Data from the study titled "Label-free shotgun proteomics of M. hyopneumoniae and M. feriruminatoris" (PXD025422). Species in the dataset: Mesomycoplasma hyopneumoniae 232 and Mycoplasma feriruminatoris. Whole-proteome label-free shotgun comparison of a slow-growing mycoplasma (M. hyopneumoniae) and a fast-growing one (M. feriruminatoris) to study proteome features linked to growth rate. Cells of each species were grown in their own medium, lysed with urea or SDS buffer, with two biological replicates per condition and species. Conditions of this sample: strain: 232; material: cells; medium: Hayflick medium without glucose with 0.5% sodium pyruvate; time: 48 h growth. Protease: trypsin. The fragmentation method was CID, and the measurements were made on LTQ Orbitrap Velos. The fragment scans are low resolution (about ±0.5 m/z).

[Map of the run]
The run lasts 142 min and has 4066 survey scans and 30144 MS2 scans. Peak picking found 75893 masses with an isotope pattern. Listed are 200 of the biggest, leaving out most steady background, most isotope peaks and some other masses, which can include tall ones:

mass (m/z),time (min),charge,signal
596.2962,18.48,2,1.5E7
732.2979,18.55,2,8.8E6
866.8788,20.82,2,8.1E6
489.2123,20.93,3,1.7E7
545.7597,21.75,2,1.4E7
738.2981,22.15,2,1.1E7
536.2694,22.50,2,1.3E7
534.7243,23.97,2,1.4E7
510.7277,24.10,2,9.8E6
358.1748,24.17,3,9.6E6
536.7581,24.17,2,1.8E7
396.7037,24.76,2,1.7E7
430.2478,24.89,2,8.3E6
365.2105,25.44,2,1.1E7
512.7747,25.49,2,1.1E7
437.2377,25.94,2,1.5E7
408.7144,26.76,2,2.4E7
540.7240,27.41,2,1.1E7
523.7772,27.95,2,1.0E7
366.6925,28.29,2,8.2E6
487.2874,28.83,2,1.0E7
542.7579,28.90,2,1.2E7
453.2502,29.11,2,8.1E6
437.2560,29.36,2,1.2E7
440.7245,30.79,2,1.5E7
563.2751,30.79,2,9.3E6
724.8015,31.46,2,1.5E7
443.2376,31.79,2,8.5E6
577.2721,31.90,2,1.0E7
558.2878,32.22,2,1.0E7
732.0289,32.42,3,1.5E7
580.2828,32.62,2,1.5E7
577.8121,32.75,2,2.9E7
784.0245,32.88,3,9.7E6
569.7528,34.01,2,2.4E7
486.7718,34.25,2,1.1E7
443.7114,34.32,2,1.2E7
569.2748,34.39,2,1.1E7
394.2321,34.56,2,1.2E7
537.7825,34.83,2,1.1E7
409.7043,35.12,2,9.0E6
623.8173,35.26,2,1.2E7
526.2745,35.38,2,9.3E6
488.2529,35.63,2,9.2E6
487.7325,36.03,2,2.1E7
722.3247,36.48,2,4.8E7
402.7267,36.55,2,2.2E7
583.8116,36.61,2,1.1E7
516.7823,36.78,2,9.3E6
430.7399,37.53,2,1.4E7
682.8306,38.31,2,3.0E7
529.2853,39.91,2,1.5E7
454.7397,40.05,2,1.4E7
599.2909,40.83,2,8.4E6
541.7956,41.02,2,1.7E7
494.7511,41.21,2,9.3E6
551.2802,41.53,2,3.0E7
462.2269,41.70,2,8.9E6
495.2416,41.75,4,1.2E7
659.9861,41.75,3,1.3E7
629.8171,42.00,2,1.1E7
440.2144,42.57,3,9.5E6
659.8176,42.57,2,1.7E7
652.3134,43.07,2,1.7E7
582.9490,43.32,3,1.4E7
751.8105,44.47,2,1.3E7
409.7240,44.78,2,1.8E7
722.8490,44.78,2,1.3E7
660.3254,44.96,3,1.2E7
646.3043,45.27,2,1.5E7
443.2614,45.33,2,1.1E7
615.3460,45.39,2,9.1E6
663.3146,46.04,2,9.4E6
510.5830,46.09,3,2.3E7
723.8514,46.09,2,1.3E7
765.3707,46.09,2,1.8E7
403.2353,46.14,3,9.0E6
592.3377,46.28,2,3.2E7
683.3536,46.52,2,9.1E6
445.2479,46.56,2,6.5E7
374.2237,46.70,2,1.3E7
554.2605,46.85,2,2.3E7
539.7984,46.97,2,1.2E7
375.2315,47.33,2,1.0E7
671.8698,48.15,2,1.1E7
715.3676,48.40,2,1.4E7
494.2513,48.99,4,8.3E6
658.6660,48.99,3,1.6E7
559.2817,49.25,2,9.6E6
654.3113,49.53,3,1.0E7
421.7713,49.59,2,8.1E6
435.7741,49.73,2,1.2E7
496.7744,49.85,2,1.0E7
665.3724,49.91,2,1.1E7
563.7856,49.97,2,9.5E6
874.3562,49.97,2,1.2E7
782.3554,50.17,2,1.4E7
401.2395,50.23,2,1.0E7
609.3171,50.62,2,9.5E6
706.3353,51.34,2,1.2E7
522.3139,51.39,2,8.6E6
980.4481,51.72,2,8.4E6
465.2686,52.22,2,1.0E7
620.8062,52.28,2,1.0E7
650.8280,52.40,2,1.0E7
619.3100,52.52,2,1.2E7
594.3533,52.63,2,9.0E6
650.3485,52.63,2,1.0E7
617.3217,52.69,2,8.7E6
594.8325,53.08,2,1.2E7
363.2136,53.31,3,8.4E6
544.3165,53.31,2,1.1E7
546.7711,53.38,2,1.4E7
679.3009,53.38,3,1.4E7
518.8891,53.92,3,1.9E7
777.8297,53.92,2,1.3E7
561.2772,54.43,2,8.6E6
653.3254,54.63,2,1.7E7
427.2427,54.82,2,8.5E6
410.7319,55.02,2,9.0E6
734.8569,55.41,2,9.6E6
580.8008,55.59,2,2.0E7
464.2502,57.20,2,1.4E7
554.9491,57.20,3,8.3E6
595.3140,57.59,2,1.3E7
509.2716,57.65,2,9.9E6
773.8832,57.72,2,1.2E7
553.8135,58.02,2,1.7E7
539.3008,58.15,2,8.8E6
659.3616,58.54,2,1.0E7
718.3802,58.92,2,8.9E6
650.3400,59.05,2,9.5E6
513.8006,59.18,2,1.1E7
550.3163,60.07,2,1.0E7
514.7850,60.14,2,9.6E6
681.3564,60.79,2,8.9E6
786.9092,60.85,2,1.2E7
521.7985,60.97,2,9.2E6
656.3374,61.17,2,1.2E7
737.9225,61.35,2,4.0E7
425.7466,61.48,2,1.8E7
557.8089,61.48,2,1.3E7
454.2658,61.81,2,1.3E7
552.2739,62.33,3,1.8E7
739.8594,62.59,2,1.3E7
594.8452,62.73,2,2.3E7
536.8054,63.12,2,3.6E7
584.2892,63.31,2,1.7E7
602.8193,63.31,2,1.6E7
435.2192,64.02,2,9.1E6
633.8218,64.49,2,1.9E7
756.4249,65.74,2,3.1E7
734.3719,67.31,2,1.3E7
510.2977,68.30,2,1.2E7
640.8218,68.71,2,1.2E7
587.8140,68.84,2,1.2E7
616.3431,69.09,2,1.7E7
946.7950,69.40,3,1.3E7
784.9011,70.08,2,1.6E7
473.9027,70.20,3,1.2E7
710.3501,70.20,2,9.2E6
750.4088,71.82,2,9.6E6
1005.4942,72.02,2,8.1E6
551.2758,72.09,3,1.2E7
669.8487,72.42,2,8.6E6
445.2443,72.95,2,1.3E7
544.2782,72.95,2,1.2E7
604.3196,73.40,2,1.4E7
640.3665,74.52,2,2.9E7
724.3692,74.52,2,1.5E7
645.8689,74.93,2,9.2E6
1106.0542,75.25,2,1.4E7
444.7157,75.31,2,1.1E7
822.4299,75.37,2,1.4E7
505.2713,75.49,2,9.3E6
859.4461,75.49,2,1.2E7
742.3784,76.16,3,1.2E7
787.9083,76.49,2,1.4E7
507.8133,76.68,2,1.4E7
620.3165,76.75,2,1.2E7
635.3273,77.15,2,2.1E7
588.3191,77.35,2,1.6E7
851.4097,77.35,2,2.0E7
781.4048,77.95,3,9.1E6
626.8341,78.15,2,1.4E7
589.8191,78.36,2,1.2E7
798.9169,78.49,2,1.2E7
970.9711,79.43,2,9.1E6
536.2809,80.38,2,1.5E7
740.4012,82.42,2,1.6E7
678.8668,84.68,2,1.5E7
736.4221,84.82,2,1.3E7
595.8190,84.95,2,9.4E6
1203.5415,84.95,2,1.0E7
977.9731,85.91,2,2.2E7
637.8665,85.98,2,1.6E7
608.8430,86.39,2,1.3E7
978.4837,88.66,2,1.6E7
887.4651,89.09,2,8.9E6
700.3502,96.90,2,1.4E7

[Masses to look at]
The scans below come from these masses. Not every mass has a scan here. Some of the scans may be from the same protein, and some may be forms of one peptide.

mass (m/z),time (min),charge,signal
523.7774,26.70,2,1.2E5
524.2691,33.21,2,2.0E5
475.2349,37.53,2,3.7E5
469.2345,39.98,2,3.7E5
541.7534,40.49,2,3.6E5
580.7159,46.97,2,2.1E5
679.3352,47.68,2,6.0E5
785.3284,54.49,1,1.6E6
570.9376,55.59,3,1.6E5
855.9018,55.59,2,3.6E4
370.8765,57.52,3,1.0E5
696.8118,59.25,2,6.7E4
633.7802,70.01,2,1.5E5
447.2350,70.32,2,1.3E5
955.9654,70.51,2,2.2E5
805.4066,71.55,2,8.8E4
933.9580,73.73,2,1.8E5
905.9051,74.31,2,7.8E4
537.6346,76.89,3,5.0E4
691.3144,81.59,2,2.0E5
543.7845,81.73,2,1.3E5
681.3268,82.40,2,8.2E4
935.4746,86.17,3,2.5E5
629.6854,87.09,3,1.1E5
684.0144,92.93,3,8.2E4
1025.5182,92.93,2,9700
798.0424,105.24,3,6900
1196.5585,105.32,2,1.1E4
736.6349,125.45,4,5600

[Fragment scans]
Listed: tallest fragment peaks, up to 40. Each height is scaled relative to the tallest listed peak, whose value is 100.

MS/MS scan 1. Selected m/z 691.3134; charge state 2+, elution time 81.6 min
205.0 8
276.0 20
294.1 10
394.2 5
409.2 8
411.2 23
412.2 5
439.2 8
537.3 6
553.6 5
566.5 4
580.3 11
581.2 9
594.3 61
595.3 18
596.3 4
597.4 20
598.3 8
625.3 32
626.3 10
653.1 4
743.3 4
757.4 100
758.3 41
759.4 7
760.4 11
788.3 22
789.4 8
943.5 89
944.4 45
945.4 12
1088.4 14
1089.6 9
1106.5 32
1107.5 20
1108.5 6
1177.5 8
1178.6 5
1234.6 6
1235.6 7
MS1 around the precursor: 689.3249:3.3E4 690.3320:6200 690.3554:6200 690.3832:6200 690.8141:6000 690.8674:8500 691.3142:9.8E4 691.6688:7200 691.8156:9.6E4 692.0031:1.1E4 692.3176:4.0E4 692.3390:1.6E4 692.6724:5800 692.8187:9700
Top candidate: FGAYWYGQDFK
Conf.: very high
Runners-up: none found
Source protein: Lipoprotein (mhp502, Q600F3, Mesomycoplasma hyopneumoniae)
Peaks accounted for: 205.0 -> b2, 276.0 -> b3, 294.1 -> y2, 409.2 -> y3, 411.2 -> a4, 439.2 -> b4, 537.3 -> y4, 553.6 -> y8^2, 580.3 -> y9-H2O^2, 594.3 -> y5, 595.3 -> y5 M+1, 625.3 -> b5, 626.3 -> b5 M+1, 757.4 -> y6, 758.3 -> y6 M+1, 760.4 -> a6, 788.3 -> b6, 789.4 -> b6 M+1, 943.5 -> y7, 944.4 -> y7 M+1, 1088.4 -> b9, 1089.6 -> b9 M+1, 1106.5 -> y8, 1107.5 -> y8 M+1, 1177.5 -> y9, 1178.6 -> y9 M+1, 1234.6 -> y10, 1235.6 -> b10

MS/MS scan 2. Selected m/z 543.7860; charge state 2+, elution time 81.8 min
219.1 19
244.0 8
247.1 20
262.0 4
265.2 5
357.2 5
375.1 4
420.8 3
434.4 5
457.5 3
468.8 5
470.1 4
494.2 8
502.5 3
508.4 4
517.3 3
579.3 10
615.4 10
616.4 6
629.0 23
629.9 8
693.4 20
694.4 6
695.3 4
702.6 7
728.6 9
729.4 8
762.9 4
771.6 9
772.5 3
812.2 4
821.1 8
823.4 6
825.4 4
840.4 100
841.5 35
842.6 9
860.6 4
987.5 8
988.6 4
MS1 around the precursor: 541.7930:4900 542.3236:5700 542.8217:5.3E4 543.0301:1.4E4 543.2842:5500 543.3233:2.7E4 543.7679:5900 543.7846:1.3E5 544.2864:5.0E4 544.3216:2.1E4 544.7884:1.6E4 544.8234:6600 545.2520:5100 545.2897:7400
Top candidate: VFFNGFIDK
Conf.: high
Runners-up: none found
Source protein: Lipoprotein (mhp502, Q600F3, Mesomycoplasma hyopneumoniae)
Peaks accounted for: 219.1 -> a2, 244.0 -> y2-H2O, 247.1 -> b2, 357.2 -> y3-H2O, 375.1 -> y3, 420.8 -> y7^2, 508.4 -> b4, 579.3 -> y5, 693.4 -> y6, 823.4 -> y7-NH3, 825.4 -> b7, 840.4 -> y7, 841.5 -> y7 M+1, 987.5 -> y8, 988.6 -> y8 M+1

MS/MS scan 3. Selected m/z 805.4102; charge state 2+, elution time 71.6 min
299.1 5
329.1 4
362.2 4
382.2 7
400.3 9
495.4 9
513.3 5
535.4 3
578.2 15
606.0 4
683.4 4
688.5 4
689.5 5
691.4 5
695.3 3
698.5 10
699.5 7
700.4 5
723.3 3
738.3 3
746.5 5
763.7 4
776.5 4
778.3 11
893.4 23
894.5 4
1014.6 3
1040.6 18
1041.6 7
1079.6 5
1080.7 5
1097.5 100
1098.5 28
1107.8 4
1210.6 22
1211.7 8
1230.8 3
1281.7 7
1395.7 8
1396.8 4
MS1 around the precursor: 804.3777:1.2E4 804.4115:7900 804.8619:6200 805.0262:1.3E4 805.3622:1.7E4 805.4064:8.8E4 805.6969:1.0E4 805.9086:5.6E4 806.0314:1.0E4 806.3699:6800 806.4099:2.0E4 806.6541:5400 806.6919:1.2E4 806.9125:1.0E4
Top candidate: TINAIGFDSLSESQK
Conf.: very high
Runners-up: none found
Source protein: Lipoprotein (mhp502, Q600F3, Mesomycoplasma hyopneumoniae)
Peaks accounted for: 329.1 -> b3, 362.2 -> y3, 382.2 -> b4-H2O, 400.3 -> b4, 495.4 -> b5-H2O, 513.3 -> b5, 578.2 -> y5, 606.0 -> y11^2, 691.4 -> y6, 698.5 -> y13^2, 778.3 -> y7, 893.4 -> y8, 894.5 -> y8 M+1, 1014.6 -> b10-H2O, 1040.6 -> y9, 1041.6 -> y9 M+1, 1079.6 -> y10-H2O, 1097.5 -> y10, 1098.5 -> y10 M+1, 1210.6 -> y11, 1211.7 -> y11 M+1, 1281.7 -> y12, 1395.7 -> y13, 1396.8 -> y13 M+1

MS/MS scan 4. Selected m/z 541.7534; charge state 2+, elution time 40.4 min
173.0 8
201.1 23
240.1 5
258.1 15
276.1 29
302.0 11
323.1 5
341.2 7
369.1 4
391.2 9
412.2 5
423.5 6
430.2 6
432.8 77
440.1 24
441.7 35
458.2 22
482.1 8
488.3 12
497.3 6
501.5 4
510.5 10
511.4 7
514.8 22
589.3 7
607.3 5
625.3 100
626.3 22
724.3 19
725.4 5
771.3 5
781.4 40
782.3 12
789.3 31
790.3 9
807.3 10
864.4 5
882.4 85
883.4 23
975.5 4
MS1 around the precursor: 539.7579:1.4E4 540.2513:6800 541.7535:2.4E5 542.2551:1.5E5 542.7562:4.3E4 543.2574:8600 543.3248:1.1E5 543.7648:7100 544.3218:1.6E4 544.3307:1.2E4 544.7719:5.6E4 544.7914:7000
Top candidate: AETGVSFDEK
Conf.: very high
Runners-up: none found
Source protein: Lipoprotein (mhp502, Q600F3, Mesomycoplasma hyopneumoniae)
Peaks accounted for: 173.0 -> a2, 201.1 -> b2, 258.1 -> y2-H2O, 276.1 -> y2, 302.0 -> b3, 341.2 -> b4-H2O, 391.2 -> y3, 430.2 -> a5, 432.8 -> y8-H2O^2, 440.1 -> b5-H2O, 441.7 -> y8^2, 458.2 -> b5, 497.3 -> y9-H2O^2, 607.3 -> y5-H2O, 625.3 -> y5, 626.3 -> y5 M+1, 724.3 -> y6, 725.4 -> y6 M+1, 781.4 -> y7, 782.3 -> y7 M+1, 789.3 -> b8-H2O, 790.3 -> b8-H2O M+1, 807.3 -> b8, 864.4 -> y8-H2O, 882.4 -> y8, 883.4 -> y8 M+1

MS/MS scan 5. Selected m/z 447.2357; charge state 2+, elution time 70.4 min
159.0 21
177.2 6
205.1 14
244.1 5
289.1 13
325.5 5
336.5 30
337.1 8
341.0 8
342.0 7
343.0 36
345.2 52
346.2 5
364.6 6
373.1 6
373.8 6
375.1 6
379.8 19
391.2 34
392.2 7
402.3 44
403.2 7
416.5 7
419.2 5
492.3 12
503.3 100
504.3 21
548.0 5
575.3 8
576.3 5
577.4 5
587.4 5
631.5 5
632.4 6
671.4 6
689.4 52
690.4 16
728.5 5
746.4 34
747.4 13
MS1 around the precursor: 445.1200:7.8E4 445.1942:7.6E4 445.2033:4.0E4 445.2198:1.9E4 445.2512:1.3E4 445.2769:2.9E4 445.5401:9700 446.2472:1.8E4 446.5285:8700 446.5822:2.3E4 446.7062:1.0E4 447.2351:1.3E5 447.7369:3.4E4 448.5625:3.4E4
Top candidate: FGWTLNR
Conf.: very high
Runners-up: none found
Source protein: Lipoprotein (mhp502, Q600F3, Mesomycoplasma hyopneumoniae)
Peaks accounted for: 159.0 -> Imm-W, 177.2 -> a2, 205.1 -> b2, 289.1 -> y2, 345.2 -> y5^2, 373.8 -> y6^2, 391.2 -> b3, 392.2 -> b3 M+1, 402.3 -> y3, 403.2 -> y3 M+1, 492.3 -> b4, 503.3 -> y4, 504.3 -> y4 M+1, 577.4 -> a5, 587.4 -> b5-H2O, 671.4 -> y5-H2O, 689.4 -> y5, 690.4 -> y5 M+1, 728.5 -> y6-H2O, 746.4 -> y6, 747.4 -> y6 M+1

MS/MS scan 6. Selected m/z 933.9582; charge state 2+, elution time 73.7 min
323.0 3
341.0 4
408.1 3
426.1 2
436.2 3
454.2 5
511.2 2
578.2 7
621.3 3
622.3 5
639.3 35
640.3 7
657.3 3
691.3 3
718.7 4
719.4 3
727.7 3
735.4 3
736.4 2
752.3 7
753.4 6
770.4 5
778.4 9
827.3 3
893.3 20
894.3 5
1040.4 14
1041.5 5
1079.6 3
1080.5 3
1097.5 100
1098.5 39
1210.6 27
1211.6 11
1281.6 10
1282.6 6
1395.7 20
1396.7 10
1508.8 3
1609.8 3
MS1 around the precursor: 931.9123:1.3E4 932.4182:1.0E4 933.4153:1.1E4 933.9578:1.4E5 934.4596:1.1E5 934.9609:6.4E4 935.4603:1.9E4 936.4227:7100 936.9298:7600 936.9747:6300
Against scan 3, this peptide measures about 257.10 Da heavier. The peaks in common include that scan's y6, y7, y8, y9, y10, y11, y12 and y13. Shifted by that mass: that scan's b4 to 657.3 (b6 here), b5 to 770.4 (b7 here).
Top candidate: EQTINAIGFDSLSESQK
Conf.: very high
Runners-up: none found
Source protein: Lipoprotein (mhp502, Q600F3, Mesomycoplasma hyopneumoniae)
Peaks accounted for: 341.0 -> b3-H2O, 454.2 -> b4-H2O, 578.2 -> y5, 639.3 -> b6-H2O, 657.3 -> b6, 691.3 -> y6, 752.3 -> b7-H2O, 770.4 -> b7, 778.4 -> y7, 827.3 -> b8, 893.3 -> y8, 894.3 -> y8 M+1, 1040.4 -> y9, 1041.5 -> y9 M+1, 1079.6 -> y10-H2O, 1097.5 -> y10, 1098.5 -> y10 M+1, 1210.6 -> y11, 1211.6 -> y11 M+1, 1281.6 -> y12, 1282.6 -> y12 M+1, 1395.7 -> y13, 1396.7 -> y13 M+1, 1508.8 -> y14, 1609.8 -> y15

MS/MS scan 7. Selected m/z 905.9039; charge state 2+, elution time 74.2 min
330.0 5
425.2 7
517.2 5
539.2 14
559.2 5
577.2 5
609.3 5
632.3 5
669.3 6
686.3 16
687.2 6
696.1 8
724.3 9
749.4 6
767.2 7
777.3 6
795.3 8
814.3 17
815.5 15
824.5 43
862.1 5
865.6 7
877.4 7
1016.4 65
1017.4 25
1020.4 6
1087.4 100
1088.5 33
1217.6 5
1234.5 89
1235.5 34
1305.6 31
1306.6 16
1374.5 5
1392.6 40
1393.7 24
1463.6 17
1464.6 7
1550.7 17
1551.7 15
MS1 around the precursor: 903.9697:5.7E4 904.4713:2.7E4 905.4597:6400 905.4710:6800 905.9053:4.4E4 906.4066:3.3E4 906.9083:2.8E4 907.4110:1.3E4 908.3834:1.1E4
Top candidate: YPSASAFADSQFNSYR
Conf.: very high
Runners-up: none found
Source protein: Lipoprotein (mhp502, Q600F3, Mesomycoplasma hyopneumoniae)
Peaks accounted for: 330.0 -> b3-H2O, 425.2 -> y3, 539.2 -> y4, 559.2 -> b6-H2O, 577.2 -> b6, 669.3 -> y5-NH3, 686.3 -> y5, 687.2 -> y5 M+1, 724.3 -> b7, 777.3 -> b8-H2O, 795.3 -> b8, 814.3 -> y6, 815.5 -> y15-H2O^2, 824.5 -> y15^2, 1016.4 -> y8, 1017.4 -> y8 M+1, 1087.4 -> y9, 1088.5 -> y9 M+1, 1217.6 -> y10-NH3, 1234.5 -> y10, 1235.5 -> y10 M+1, 1305.6 -> y11, 1306.6 -> y11 M+1, 1374.5 -> y12-H2O, 1392.6 -> y12, 1393.7 -> y12 M+1, 1463.6 -> y13, 1464.6 -> y13 M+1, 1550.7 -> y14, 1551.7 -> y14 M+1

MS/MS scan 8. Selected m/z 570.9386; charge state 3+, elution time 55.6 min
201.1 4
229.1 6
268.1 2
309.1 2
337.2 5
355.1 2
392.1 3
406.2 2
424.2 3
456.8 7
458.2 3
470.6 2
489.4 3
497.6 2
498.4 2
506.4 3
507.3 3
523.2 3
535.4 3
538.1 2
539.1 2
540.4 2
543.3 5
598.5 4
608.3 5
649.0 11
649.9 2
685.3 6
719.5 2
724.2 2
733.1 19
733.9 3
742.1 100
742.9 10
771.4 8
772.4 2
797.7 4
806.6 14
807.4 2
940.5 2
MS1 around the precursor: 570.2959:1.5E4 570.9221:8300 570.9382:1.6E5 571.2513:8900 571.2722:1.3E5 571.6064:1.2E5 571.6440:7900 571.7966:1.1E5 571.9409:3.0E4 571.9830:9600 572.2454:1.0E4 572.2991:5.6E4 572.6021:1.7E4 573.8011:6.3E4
Top candidate: VEWTSHSLYTDTGSK
Conf.: very high
Runners-up: none found
Source protein: Lipoprotein (mhp502, Q600F3, Mesomycoplasma hyopneumoniae)
Peaks accounted for: 201.1 -> a2, 229.1 -> b2, 392.1 -> y4, 507.3 -> y5, 598.5 -> y11^2, 608.3 -> y6, 649.0 -> y12^2, 733.1 -> y13-H2O^2, 742.1 -> y13^2, 771.4 -> y7, 772.4 -> y7 M+1, 806.6 -> y14^2, 940.5 -> b8

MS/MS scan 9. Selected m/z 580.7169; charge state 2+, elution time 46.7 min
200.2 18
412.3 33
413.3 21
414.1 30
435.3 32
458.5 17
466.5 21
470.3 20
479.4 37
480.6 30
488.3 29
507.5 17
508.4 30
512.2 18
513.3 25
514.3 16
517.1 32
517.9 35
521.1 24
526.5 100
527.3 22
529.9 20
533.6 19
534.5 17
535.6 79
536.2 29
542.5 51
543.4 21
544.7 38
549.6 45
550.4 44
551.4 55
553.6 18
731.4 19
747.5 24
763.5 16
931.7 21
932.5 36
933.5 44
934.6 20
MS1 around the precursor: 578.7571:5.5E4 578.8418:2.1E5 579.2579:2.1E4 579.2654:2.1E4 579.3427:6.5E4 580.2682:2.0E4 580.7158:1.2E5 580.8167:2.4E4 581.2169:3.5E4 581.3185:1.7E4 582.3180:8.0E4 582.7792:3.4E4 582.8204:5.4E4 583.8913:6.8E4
Top candidate: unknown

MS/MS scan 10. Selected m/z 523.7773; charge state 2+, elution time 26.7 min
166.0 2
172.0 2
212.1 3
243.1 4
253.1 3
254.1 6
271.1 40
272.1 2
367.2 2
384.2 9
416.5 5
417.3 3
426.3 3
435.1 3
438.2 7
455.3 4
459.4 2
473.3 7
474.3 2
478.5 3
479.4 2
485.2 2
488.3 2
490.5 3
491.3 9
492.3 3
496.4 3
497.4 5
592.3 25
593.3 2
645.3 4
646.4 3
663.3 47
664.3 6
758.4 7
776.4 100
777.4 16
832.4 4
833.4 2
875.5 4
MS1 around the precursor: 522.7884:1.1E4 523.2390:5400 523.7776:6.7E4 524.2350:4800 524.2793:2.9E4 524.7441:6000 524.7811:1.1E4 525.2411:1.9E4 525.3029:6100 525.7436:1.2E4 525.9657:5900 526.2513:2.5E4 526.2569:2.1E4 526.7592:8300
Top candidate: NGVLATDQTK
Conf.: very high
Runners-up: none found
Source protein: Lipoprotein (mhp502, Q600F3, Mesomycoplasma hyopneumoniae)
Peaks accounted for: 172.0 -> b2, 243.1 -> a3, 253.1 -> b3-H2O, 254.1 -> b3-NH3, 271.1 -> b3, 367.2 -> b4-NH3, 384.2 -> b4, 455.3 -> b5, 491.3 -> y4, 492.3 -> y4 M+1, 592.3 -> y5, 593.3 -> y5 M+1, 645.3 -> y6-H2O, 663.3 -> y6, 664.3 -> y6 M+1, 758.4 -> y7-H2O, 776.4 -> y7, 777.4 -> y7 M+1, 875.5 -> y8

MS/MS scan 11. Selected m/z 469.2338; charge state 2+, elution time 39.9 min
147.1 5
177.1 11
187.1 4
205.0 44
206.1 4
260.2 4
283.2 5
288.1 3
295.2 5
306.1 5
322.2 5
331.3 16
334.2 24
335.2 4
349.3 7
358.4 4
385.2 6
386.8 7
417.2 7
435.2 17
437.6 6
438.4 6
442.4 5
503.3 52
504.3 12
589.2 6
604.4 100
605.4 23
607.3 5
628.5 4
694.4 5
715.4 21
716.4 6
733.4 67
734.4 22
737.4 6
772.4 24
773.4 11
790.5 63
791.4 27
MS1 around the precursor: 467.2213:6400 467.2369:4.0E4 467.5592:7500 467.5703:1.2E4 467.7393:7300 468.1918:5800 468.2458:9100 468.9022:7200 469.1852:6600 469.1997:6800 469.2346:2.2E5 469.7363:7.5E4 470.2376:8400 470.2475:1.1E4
Top candidate: FGETGDALK
Conf.: very high
Runners-up: none found
Source protein: Lipoprotein (mhp502, Q600F3, Mesomycoplasma hyopneumoniae)
Peaks accounted for: 147.1 -> y1, 177.1 -> a2, 187.1 -> b2-H2O, 205.0 -> b2, 260.2 -> y2, 306.1 -> a3, 331.3 -> y3, 334.2 -> b3, 417.2 -> b4-H2O, 435.2 -> b4, 503.3 -> y5, 504.3 -> y5 M+1, 589.2 -> b6-H2O, 604.4 -> y6, 605.4 -> y6 M+1, 607.3 -> b6, 715.4 -> y7-H2O, 733.4 -> y7, 734.4 -> y7 M+1, 772.4 -> y8-H2O, 790.5 -> y8, 791.4 -> b8

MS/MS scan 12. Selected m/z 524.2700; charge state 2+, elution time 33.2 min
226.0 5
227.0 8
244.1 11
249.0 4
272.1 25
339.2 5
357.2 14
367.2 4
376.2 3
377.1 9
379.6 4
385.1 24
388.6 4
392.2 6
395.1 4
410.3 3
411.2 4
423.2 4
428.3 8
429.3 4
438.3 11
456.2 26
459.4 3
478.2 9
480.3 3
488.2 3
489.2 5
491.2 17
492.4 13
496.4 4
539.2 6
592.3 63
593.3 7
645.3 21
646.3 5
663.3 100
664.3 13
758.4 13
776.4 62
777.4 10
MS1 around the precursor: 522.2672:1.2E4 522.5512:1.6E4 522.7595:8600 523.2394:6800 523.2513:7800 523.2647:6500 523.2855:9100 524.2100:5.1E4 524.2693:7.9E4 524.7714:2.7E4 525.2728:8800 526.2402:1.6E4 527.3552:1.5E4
Against scan 10, this peptide measures about 0.99 Da heavier. Shared peaks include scan 10's y4, y5, y6 and y7.
Top candidate: N[+0.9840]GVLATDQTK
Conf.: very high
Runners-up: none found
Source protein: Lipoprotein (mhp502, Q600F3, Mesomycoplasma hyopneumoniae)
Peaks accounted for: 244.1 -> a3, 272.1 -> b3, 357.2 -> a4, 367.2 -> b4-H2O, 376.2 -> y3, 385.1 -> b4, 428.3 -> a5, 438.3 -> y8^2 or b5-H2O, 456.2 -> b5, 491.2 -> y4, 539.2 -> b6-H2O, 592.3 -> y5, 593.3 -> y5 M+1, 645.3 -> y6-H2O, 663.3 -> y6, 664.3 -> y6 M+1, 758.4 -> y7-H2O, 776.4 -> y7, 777.4 -> y7 M+1

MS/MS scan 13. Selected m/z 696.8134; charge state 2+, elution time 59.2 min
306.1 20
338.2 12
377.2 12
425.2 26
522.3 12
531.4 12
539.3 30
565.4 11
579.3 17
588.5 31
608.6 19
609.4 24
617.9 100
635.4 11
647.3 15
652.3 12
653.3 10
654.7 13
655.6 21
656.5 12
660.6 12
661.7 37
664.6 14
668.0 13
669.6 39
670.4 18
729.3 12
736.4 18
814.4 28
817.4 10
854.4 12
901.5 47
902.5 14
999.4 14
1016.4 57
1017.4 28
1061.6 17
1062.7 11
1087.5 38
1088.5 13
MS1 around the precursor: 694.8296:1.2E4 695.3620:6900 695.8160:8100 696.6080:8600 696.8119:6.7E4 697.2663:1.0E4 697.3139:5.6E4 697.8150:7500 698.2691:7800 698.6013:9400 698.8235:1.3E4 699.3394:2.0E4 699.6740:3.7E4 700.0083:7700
Compared with scan 7, this peptide measures about 418.18 Da lighter. The peaks in common include that scan's y3, y4, y6, y8 and y9. Moved by the same mass: that scan's b7 to 306.1 (b3 here), b8 to 377.2 (b4 here).
Top candidate: SAFADSQFNSYR
Conf.: very high
Runners-up: none found
Source protein: Lipoprotein (mhp502, Q600F3, Mesomycoplasma hyopneumoniae)
Peaks accounted for: 306.1 -> b3, 338.2 -> y2, 377.2 -> b4, 425.2 -> y3, 522.3 -> y4-NH3, 539.3 -> y4, 579.3 -> b6, 617.9 -> y10^2, 814.4 -> y6, 854.4 -> b8, 901.5 -> y7, 902.5 -> y7 M+1, 999.4 -> y8-NH3, 1016.4 -> y8, 1017.4 -> y8 M+1, 1087.5 -> y9, 1088.5 -> y9 M+1

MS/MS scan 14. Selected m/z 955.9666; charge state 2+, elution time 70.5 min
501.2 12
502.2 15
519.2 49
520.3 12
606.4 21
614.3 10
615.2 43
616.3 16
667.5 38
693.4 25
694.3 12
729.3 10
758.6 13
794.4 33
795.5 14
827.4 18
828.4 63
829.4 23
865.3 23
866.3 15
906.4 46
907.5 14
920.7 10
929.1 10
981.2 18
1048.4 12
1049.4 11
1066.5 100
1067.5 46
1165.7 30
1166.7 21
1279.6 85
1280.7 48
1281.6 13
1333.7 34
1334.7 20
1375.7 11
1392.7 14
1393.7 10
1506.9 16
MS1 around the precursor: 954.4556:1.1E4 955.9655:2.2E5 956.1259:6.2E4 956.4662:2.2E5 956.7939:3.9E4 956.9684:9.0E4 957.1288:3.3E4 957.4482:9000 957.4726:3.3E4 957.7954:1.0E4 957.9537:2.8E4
Top candidate: QEFNINVNSATSSPGAFK
Conf.: very high
Runners-up: none found
Source protein: Lipoprotein (mhp502, Q600F3, Mesomycoplasma hyopneumoniae)
Peaks accounted for: 501.2 -> b4-H2O, 502.2 -> b4-NH3 or y5-NH3, 519.2 -> b4 or y5, 606.4 -> y6, 614.3 -> b5-H2O, 615.2 -> b5-NH3, 616.3 -> b5-NH3 M+1, 693.4 -> y7, 694.3 -> y7 M+1, 729.3 -> b6-NH3, 794.4 -> y8, 795.5 -> y8 M+1, 827.4 -> b7-H2O, 828.4 -> b7-NH3, 829.4 -> b7-NH3 M+1, 865.3 -> y9, 866.3 -> y9 M+1, 1048.4 -> y11-H2O, 1066.5 -> y11, 1067.5 -> y11 M+1, 1165.7 -> y12, 1166.7 -> y12 M+1, 1279.6 -> y13, 1280.7 -> y13 M+1, 1375.7 -> y14-NH3 or b13-NH3, 1392.7 -> y14, 1393.7 -> y14 M+1, 1506.9 -> y15

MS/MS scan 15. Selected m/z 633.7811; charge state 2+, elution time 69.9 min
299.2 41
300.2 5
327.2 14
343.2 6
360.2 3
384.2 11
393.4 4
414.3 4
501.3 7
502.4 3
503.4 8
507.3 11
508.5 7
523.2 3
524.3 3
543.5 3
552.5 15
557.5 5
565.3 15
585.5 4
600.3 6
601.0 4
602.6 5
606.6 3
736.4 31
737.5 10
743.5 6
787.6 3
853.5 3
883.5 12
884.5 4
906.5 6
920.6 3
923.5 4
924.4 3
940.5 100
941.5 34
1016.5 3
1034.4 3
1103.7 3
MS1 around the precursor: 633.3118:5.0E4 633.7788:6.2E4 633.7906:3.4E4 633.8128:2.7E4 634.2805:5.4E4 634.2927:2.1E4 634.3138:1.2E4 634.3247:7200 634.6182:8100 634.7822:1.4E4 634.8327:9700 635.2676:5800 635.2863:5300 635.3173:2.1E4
Top candidate: YYGFNDNFAR
Conf.: very high
Runners-up: none found
Source protein: Lipoprotein (mhp502, Q600F3, Mesomycoplasma hyopneumoniae)
Peaks accounted for: 299.2 -> a2, 327.2 -> b2, 384.2 -> b3, 393.4 -> y3, 503.4 -> a4, 507.3 -> y4, 552.5 -> y9^2, 736.4 -> y6, 737.5 -> y6 M+1, 743.5 -> b6-NH3, 883.5 -> y7, 884.5 -> y7 M+1, 923.5 -> y8-NH3, 924.4 -> y8-NH3 M+1, 940.5 -> y8, 941.5 -> y8 M+1, 1103.7 -> y9

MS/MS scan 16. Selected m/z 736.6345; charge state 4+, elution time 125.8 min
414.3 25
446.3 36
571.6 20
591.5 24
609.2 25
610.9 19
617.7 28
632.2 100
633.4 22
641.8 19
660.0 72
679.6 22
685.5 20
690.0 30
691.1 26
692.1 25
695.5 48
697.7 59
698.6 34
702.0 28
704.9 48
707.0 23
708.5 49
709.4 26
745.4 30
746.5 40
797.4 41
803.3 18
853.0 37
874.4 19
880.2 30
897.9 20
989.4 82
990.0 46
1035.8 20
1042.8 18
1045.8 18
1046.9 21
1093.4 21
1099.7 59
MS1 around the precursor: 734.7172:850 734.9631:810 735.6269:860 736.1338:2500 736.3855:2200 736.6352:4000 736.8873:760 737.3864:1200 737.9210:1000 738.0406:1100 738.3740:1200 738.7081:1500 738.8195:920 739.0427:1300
Top candidate: no confident match

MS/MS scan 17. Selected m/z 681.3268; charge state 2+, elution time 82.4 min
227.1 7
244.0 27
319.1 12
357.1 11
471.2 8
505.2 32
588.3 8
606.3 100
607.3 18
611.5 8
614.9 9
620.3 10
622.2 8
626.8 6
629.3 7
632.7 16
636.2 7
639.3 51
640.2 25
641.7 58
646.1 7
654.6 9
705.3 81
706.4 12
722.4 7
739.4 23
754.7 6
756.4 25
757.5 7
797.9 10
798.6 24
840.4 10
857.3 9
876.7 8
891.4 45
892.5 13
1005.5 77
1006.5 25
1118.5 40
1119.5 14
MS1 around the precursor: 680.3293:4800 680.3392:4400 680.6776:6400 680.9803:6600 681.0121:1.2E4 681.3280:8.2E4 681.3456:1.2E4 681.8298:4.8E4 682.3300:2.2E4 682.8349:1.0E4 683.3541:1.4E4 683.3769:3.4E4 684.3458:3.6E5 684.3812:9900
Top candidate: DQINWVTWDGK
Conf.: very high
Runners-up: none found
Source protein: Lipoprotein (mhp502, Q600F3, Mesomycoplasma hyopneumoniae)
Peaks accounted for: 227.1 -> b2-NH3, 244.0 -> b2, 319.1 -> y3, 357.1 -> b3, 471.2 -> b4, 505.2 -> y4, 588.3 -> y5-H2O, 606.3 -> y5, 607.3 -> y5 M+1, 614.9 -> y10-H2O^2, 629.3 -> a5, 639.3 -> b5-H2O, 705.3 -> y6, 706.4 -> y6 M+1, 756.4 -> b6, 757.5 -> b6 M+1, 840.4 -> b7-NH3, 857.3 -> b7, 891.4 -> y7, 892.5 -> y7 M+1, 1005.5 -> y8, 1006.5 -> y8 M+1, 1118.5 -> y9, 1119.5 -> y9 M+1

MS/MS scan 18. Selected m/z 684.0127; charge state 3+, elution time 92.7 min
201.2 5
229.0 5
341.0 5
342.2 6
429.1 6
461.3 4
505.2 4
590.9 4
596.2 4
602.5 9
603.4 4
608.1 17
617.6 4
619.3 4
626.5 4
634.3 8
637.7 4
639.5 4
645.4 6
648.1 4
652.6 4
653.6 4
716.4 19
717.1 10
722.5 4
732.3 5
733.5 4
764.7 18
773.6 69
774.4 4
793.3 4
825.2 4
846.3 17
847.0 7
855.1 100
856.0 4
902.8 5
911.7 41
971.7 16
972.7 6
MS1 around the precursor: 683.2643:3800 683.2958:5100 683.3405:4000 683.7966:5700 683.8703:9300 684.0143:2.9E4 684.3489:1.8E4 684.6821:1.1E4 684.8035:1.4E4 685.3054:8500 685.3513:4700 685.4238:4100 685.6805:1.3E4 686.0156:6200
Top candidate: DLLYNSPYLPTVFDQHK
Conf.: high
Runners-up: none found
Source protein: Lipoprotein (mhp502, Q600F3, Mesomycoplasma hyopneumoniae)
Peaks accounted for: 201.2 -> a2, 229.0 -> b2, 342.2 -> b3, 505.2 -> b4, 608.1 -> y15^3, 619.3 -> b5, 639.5 -> b11^2, 716.4 -> y12^2, 764.7 -> y13-H2O^2, 773.6 -> y13^2 or y6, 846.3 -> y14-H2O^2 or y14-NH3^2, 855.1 -> y14^2, 911.7 -> y15^2, 971.7 -> y8, 972.7 -> y8 M+1

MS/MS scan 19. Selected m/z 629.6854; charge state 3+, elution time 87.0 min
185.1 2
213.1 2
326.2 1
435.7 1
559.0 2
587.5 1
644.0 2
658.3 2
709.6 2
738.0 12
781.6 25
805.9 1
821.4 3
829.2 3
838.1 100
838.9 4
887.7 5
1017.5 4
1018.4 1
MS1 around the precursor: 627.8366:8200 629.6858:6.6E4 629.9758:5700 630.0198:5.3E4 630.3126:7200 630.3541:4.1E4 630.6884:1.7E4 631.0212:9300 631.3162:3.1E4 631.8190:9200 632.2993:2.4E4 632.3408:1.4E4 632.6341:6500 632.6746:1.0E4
Top candidate: IVLSGMLRPVPSDFIDK
Conf.: very high
Runners-up: none found
Source protein: Lipoprotein (mhp502, Q600F3, Mesomycoplasma hyopneumoniae)
Peaks accounted for: 213.1 -> b2, 326.2 -> b3, 559.0 -> y15^3, 709.6 -> y12^2, 738.0 -> y13^2, 781.6 -> y14^2, 821.4 -> y7, 838.1 -> y15^2, 887.7 -> y16^2, 1017.5 -> y9, 1018.4 -> y9 M+1

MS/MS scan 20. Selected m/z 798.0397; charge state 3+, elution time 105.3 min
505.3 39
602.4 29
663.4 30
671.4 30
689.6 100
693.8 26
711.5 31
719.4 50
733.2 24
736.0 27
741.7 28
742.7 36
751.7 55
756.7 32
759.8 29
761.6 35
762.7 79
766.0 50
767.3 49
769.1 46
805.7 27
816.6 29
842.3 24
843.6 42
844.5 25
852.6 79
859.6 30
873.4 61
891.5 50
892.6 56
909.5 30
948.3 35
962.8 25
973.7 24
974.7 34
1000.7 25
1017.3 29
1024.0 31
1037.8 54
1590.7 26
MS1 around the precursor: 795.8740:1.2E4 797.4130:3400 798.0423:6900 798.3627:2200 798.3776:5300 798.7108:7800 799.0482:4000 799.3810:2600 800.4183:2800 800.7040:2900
Top candidate: TGGLDFGGWSYDYNGIGTVLDGK
Conf.: high
Runners-up: none found
Source protein: Lipoprotein (mhp502, Q600F3, Mesomycoplasma hyopneumoniae)
Peaks accounted for: 689.6 -> y7, 751.7 -> y14^2, 767.3 -> b14^2, 843.6 -> b16-H2O^2, 852.6 -> b16^2, 859.6 -> y9, 873.4 -> y16^2, 891.5 -> b9, 973.7 -> y10, 1037.8 -> b20^2, 1590.7 -> b15

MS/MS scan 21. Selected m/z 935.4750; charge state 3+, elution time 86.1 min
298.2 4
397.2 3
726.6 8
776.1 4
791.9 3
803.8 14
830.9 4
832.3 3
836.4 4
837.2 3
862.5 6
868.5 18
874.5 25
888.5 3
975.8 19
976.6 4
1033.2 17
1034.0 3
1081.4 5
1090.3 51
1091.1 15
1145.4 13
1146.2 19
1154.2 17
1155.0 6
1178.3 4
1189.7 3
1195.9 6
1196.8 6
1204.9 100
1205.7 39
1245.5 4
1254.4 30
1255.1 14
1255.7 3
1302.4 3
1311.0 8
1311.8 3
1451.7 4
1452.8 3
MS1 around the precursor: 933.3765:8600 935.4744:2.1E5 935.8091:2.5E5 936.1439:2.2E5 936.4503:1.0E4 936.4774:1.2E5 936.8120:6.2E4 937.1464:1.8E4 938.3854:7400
Top candidate: AILVTQNDGTQLVFDSDQHELGYLK
Conf.: high
Runners-up: none found
Source protein: Lipoprotein (mhp502, Q600F3, Mesomycoplasma hyopneumoniae)
Peaks accounted for: 298.2 -> b3, 397.2 -> b4, 726.6 -> y12^2, 776.1 -> y13^2, 803.8 -> y21^3, 832.3 -> y14^2, 868.5 -> y23-H2O^3 or y23-NH3^3, 874.5 -> y23^3, 975.8 -> y17^2, 1033.2 -> y18^2 or b19-H2O^2, 1090.3 -> y19^2, 1145.4 -> y20-H2O^2 or y20-NH3^2, 1154.2 -> y20^2 or b21-H2O^2, 1189.7 -> y10, 1204.9 -> y21^2, 1254.4 -> y22^2, 1311.0 -> y23^2, 1451.7 -> y12, 1452.8 -> y12 M+1

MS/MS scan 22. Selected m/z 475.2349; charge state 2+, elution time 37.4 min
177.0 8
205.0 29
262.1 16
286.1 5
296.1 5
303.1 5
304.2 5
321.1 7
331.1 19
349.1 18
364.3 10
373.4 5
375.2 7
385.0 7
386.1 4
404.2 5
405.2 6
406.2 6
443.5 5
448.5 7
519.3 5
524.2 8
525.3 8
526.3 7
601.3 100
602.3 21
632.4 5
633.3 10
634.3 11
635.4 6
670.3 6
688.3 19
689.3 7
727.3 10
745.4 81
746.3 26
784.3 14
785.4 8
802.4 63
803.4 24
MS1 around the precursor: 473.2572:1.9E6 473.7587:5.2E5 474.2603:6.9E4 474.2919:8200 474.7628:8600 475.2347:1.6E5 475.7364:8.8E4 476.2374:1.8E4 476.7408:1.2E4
Top candidate: FGGSPEIDK
Conf.: very high
Runners-up: none found
Source protein: Lipoprotein (mhp502, Q600F3, Mesomycoplasma hyopneumoniae)
Peaks accounted for: 177.0 -> a2, 205.0 -> b2, 262.1 -> y2 or b3, 321.1 -> a4, 331.1 -> b4-H2O, 349.1 -> b4, 364.3 -> y7-H2O^2, 375.2 -> y3, 601.3 -> y5, 602.3 -> y5 M+1, 688.3 -> y6 or b7, 727.3 -> y7-H2O, 745.4 -> y7, 746.3 -> y7 M+1, 784.3 -> y8-H2O, 785.4 -> y8-H2O M+1, 802.4 -> y8, 803.4 -> b8

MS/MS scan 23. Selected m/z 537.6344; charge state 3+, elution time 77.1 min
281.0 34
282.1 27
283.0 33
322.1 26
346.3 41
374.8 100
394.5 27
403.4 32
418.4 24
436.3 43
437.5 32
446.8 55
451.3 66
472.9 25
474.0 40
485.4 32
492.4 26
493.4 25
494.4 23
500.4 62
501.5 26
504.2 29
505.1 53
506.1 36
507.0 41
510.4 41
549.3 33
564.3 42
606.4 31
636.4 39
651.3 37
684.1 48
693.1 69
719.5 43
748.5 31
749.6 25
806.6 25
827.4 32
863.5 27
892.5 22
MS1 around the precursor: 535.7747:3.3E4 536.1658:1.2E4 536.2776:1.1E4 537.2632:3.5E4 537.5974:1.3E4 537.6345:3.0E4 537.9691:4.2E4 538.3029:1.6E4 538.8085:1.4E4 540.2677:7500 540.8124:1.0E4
Top candidate: IIEHLISGPSLEFR
Conf.: very high
Runners-up: none found
Source protein: Lipoprotein (mhp502, Q600F3, Mesomycoplasma hyopneumoniae)
Peaks accounted for: 322.1 -> y2, 374.8 -> y6^2, 403.4 -> y7^2, 446.8 -> y8^2, 451.3 -> y3, 564.3 -> y4, 606.4 -> b5, 651.3 -> y5, 693.1 -> y12^2, 719.5 -> b6, 748.5 -> y6, 806.6 -> b7, 863.5 -> b8, 892.5 -> y8

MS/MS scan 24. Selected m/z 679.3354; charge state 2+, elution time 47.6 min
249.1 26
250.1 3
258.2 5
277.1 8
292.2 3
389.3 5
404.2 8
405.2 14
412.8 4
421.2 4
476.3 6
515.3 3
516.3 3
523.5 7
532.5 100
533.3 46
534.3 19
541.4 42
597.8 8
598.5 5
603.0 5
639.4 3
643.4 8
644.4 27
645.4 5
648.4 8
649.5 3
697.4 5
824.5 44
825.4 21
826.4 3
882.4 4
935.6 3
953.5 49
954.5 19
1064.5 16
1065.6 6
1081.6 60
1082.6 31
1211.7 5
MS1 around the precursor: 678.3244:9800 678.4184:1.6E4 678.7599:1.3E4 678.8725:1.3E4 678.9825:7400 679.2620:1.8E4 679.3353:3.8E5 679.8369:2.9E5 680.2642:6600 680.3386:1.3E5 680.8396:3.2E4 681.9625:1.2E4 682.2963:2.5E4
Top candidate: YIQEYQGSLEK
Conf.: very high
Runners-up: none found
Source protein: Lipoprotein (mhp502, Q600F3, Mesomycoplasma hyopneumoniae)
Peaks accounted for: 249.1 -> a2, 277.1 -> b2, 389.3 -> y3, 405.2 -> b3, 412.8 -> y7^2, 476.3 -> y4, 515.3 -> y5-H2O, 532.5 -> y9-H2O^2, 533.3 -> y5, 534.3 -> b4, 541.4 -> y9^2, 597.8 -> y10^2, 643.4 -> y6-H2O, 644.4 -> y6-NH3, 645.4 -> y6-NH3 M+1, 697.4 -> b5, 824.5 -> y7, 825.4 -> b6, 826.4 -> b6 M+1, 882.4 -> b7, 935.6 -> y8-H2O, 953.5 -> y8, 954.5 -> y8 M+1, 1064.5 -> b9-H2O or y9-NH3, 1081.6 -> y9, 1211.7 -> b10

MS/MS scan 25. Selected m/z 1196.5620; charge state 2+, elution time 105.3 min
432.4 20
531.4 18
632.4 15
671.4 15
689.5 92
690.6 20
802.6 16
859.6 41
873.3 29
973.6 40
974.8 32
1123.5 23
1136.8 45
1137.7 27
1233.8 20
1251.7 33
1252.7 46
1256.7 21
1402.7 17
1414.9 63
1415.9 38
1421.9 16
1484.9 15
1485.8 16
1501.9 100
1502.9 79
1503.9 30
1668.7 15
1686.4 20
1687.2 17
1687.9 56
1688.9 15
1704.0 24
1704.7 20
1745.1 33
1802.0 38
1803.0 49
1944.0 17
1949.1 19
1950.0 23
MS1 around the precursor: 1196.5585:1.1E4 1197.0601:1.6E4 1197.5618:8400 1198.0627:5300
Same neutral mass as scan 20, at another charge and at about the same time. The peaks in common include scan 20's y7, y9 and y10.
Top candidate: TGGLDFGGWSYDYNGIGTVLDGK
Conf.: very high
Runners-up: none found
Source protein: Lipoprotein (mhp502, Q600F3, Mesomycoplasma hyopneumoniae)
Peaks accounted for: 432.4 -> y4, 531.4 -> y5, 632.4 -> y6, 671.4 -> y7-H2O, 689.5 -> y7, 690.6 -> y7 M+1, 802.6 -> y8, 859.6 -> y9, 873.3 -> y16^2 or b9-H2O, 973.6 -> y10, 1123.5 -> b11-H2O, 1136.8 -> y11, 1137.7 -> y11 M+1, 1233.8 -> y12-H2O, 1251.7 -> y12, 1256.7 -> b12, 1402.7 -> b13-NH3, 1414.9 -> y13, 1415.9 -> y13 M+1, 1501.9 -> y14, 1502.9 -> y14 M+1, 1687.9 -> y15, 1688.9 -> y15 M+1, 1704.0 -> b16, 1745.1 -> y16, 1802.0 -> y17, 1803.0 -> y17 M+1, 1944.0 -> b19-NH3, 1949.1 -> y18, 1950.0 -> y18 M+1

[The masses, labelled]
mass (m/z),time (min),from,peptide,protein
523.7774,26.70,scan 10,NGVLATDQTK,mhp502
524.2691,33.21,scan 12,N[+0.9840]GVLATDQTK,mhp502
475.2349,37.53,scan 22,FGGSPEIDK,mhp502
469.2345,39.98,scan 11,FGETGDALK,mhp502
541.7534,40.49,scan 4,AETGVSFDEK,mhp502
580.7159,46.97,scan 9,no label,-
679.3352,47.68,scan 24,YIQEYQGSLEK,mhp502
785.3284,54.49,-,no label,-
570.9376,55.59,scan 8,VEWTSHSLYTDTGSK,mhp502
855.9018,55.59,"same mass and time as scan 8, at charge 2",VEWTSHSLYTDTGSK,mhp502
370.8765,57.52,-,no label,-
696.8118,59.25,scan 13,SAFADSQFNSYR,mhp502
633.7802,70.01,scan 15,YYGFNDNFAR,mhp502
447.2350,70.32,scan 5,FGWTLNR,mhp502
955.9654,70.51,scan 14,QEFNINVNSATSSPGAFK,mhp502
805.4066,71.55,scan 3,TINAIGFDSLSESQK,mhp502
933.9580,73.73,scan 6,EQTINAIGFDSLSESQK,mhp502
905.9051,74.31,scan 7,YPSASAFADSQFNSYR,mhp502
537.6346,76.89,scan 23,IIEHLISGPSLEFR,mhp502
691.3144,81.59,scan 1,FGAYWYGQDFK,mhp502
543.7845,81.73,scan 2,VFFNGFIDK,mhp502
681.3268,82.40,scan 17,DQINWVTWDGK,mhp502
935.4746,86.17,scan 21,AILVTQNDGTQLVFDSDQHELGYLK,mhp502
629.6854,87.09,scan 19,IVLSGMLRPVPSDFIDK,mhp502
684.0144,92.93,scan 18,DLLYNSPYLPTVFDQHK,mhp502
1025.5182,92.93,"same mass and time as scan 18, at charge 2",DLLYNSPYLPTVFDQHK,mhp502
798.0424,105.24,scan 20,TGGLDFGGWSYDYNGIGTVLDGK,mhp502
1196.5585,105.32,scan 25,TGGLDFGGWSYDYNGIGTVLDGK,mhp502
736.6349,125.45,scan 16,no label,-

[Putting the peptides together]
- Scans 1, 2, 3, 4, 5, 6, 7, 8, 10, 11, 12, 13, 14, 15, 17, 18, 19, 20, 21, 22, 23, 24 and 25: 21 peptides of Lipoprotein (mhp502, Q600F3, Mesomycoplasma hyopneumoniae). These scans cover residues 30-47, 83-92, 116-140, 181-191, 220-228, 270-280, 298-323, 340-359, 361-377, 409-441, 451-457, 483-502, 519-532, 648-662 and 703-725 of its 938 residues.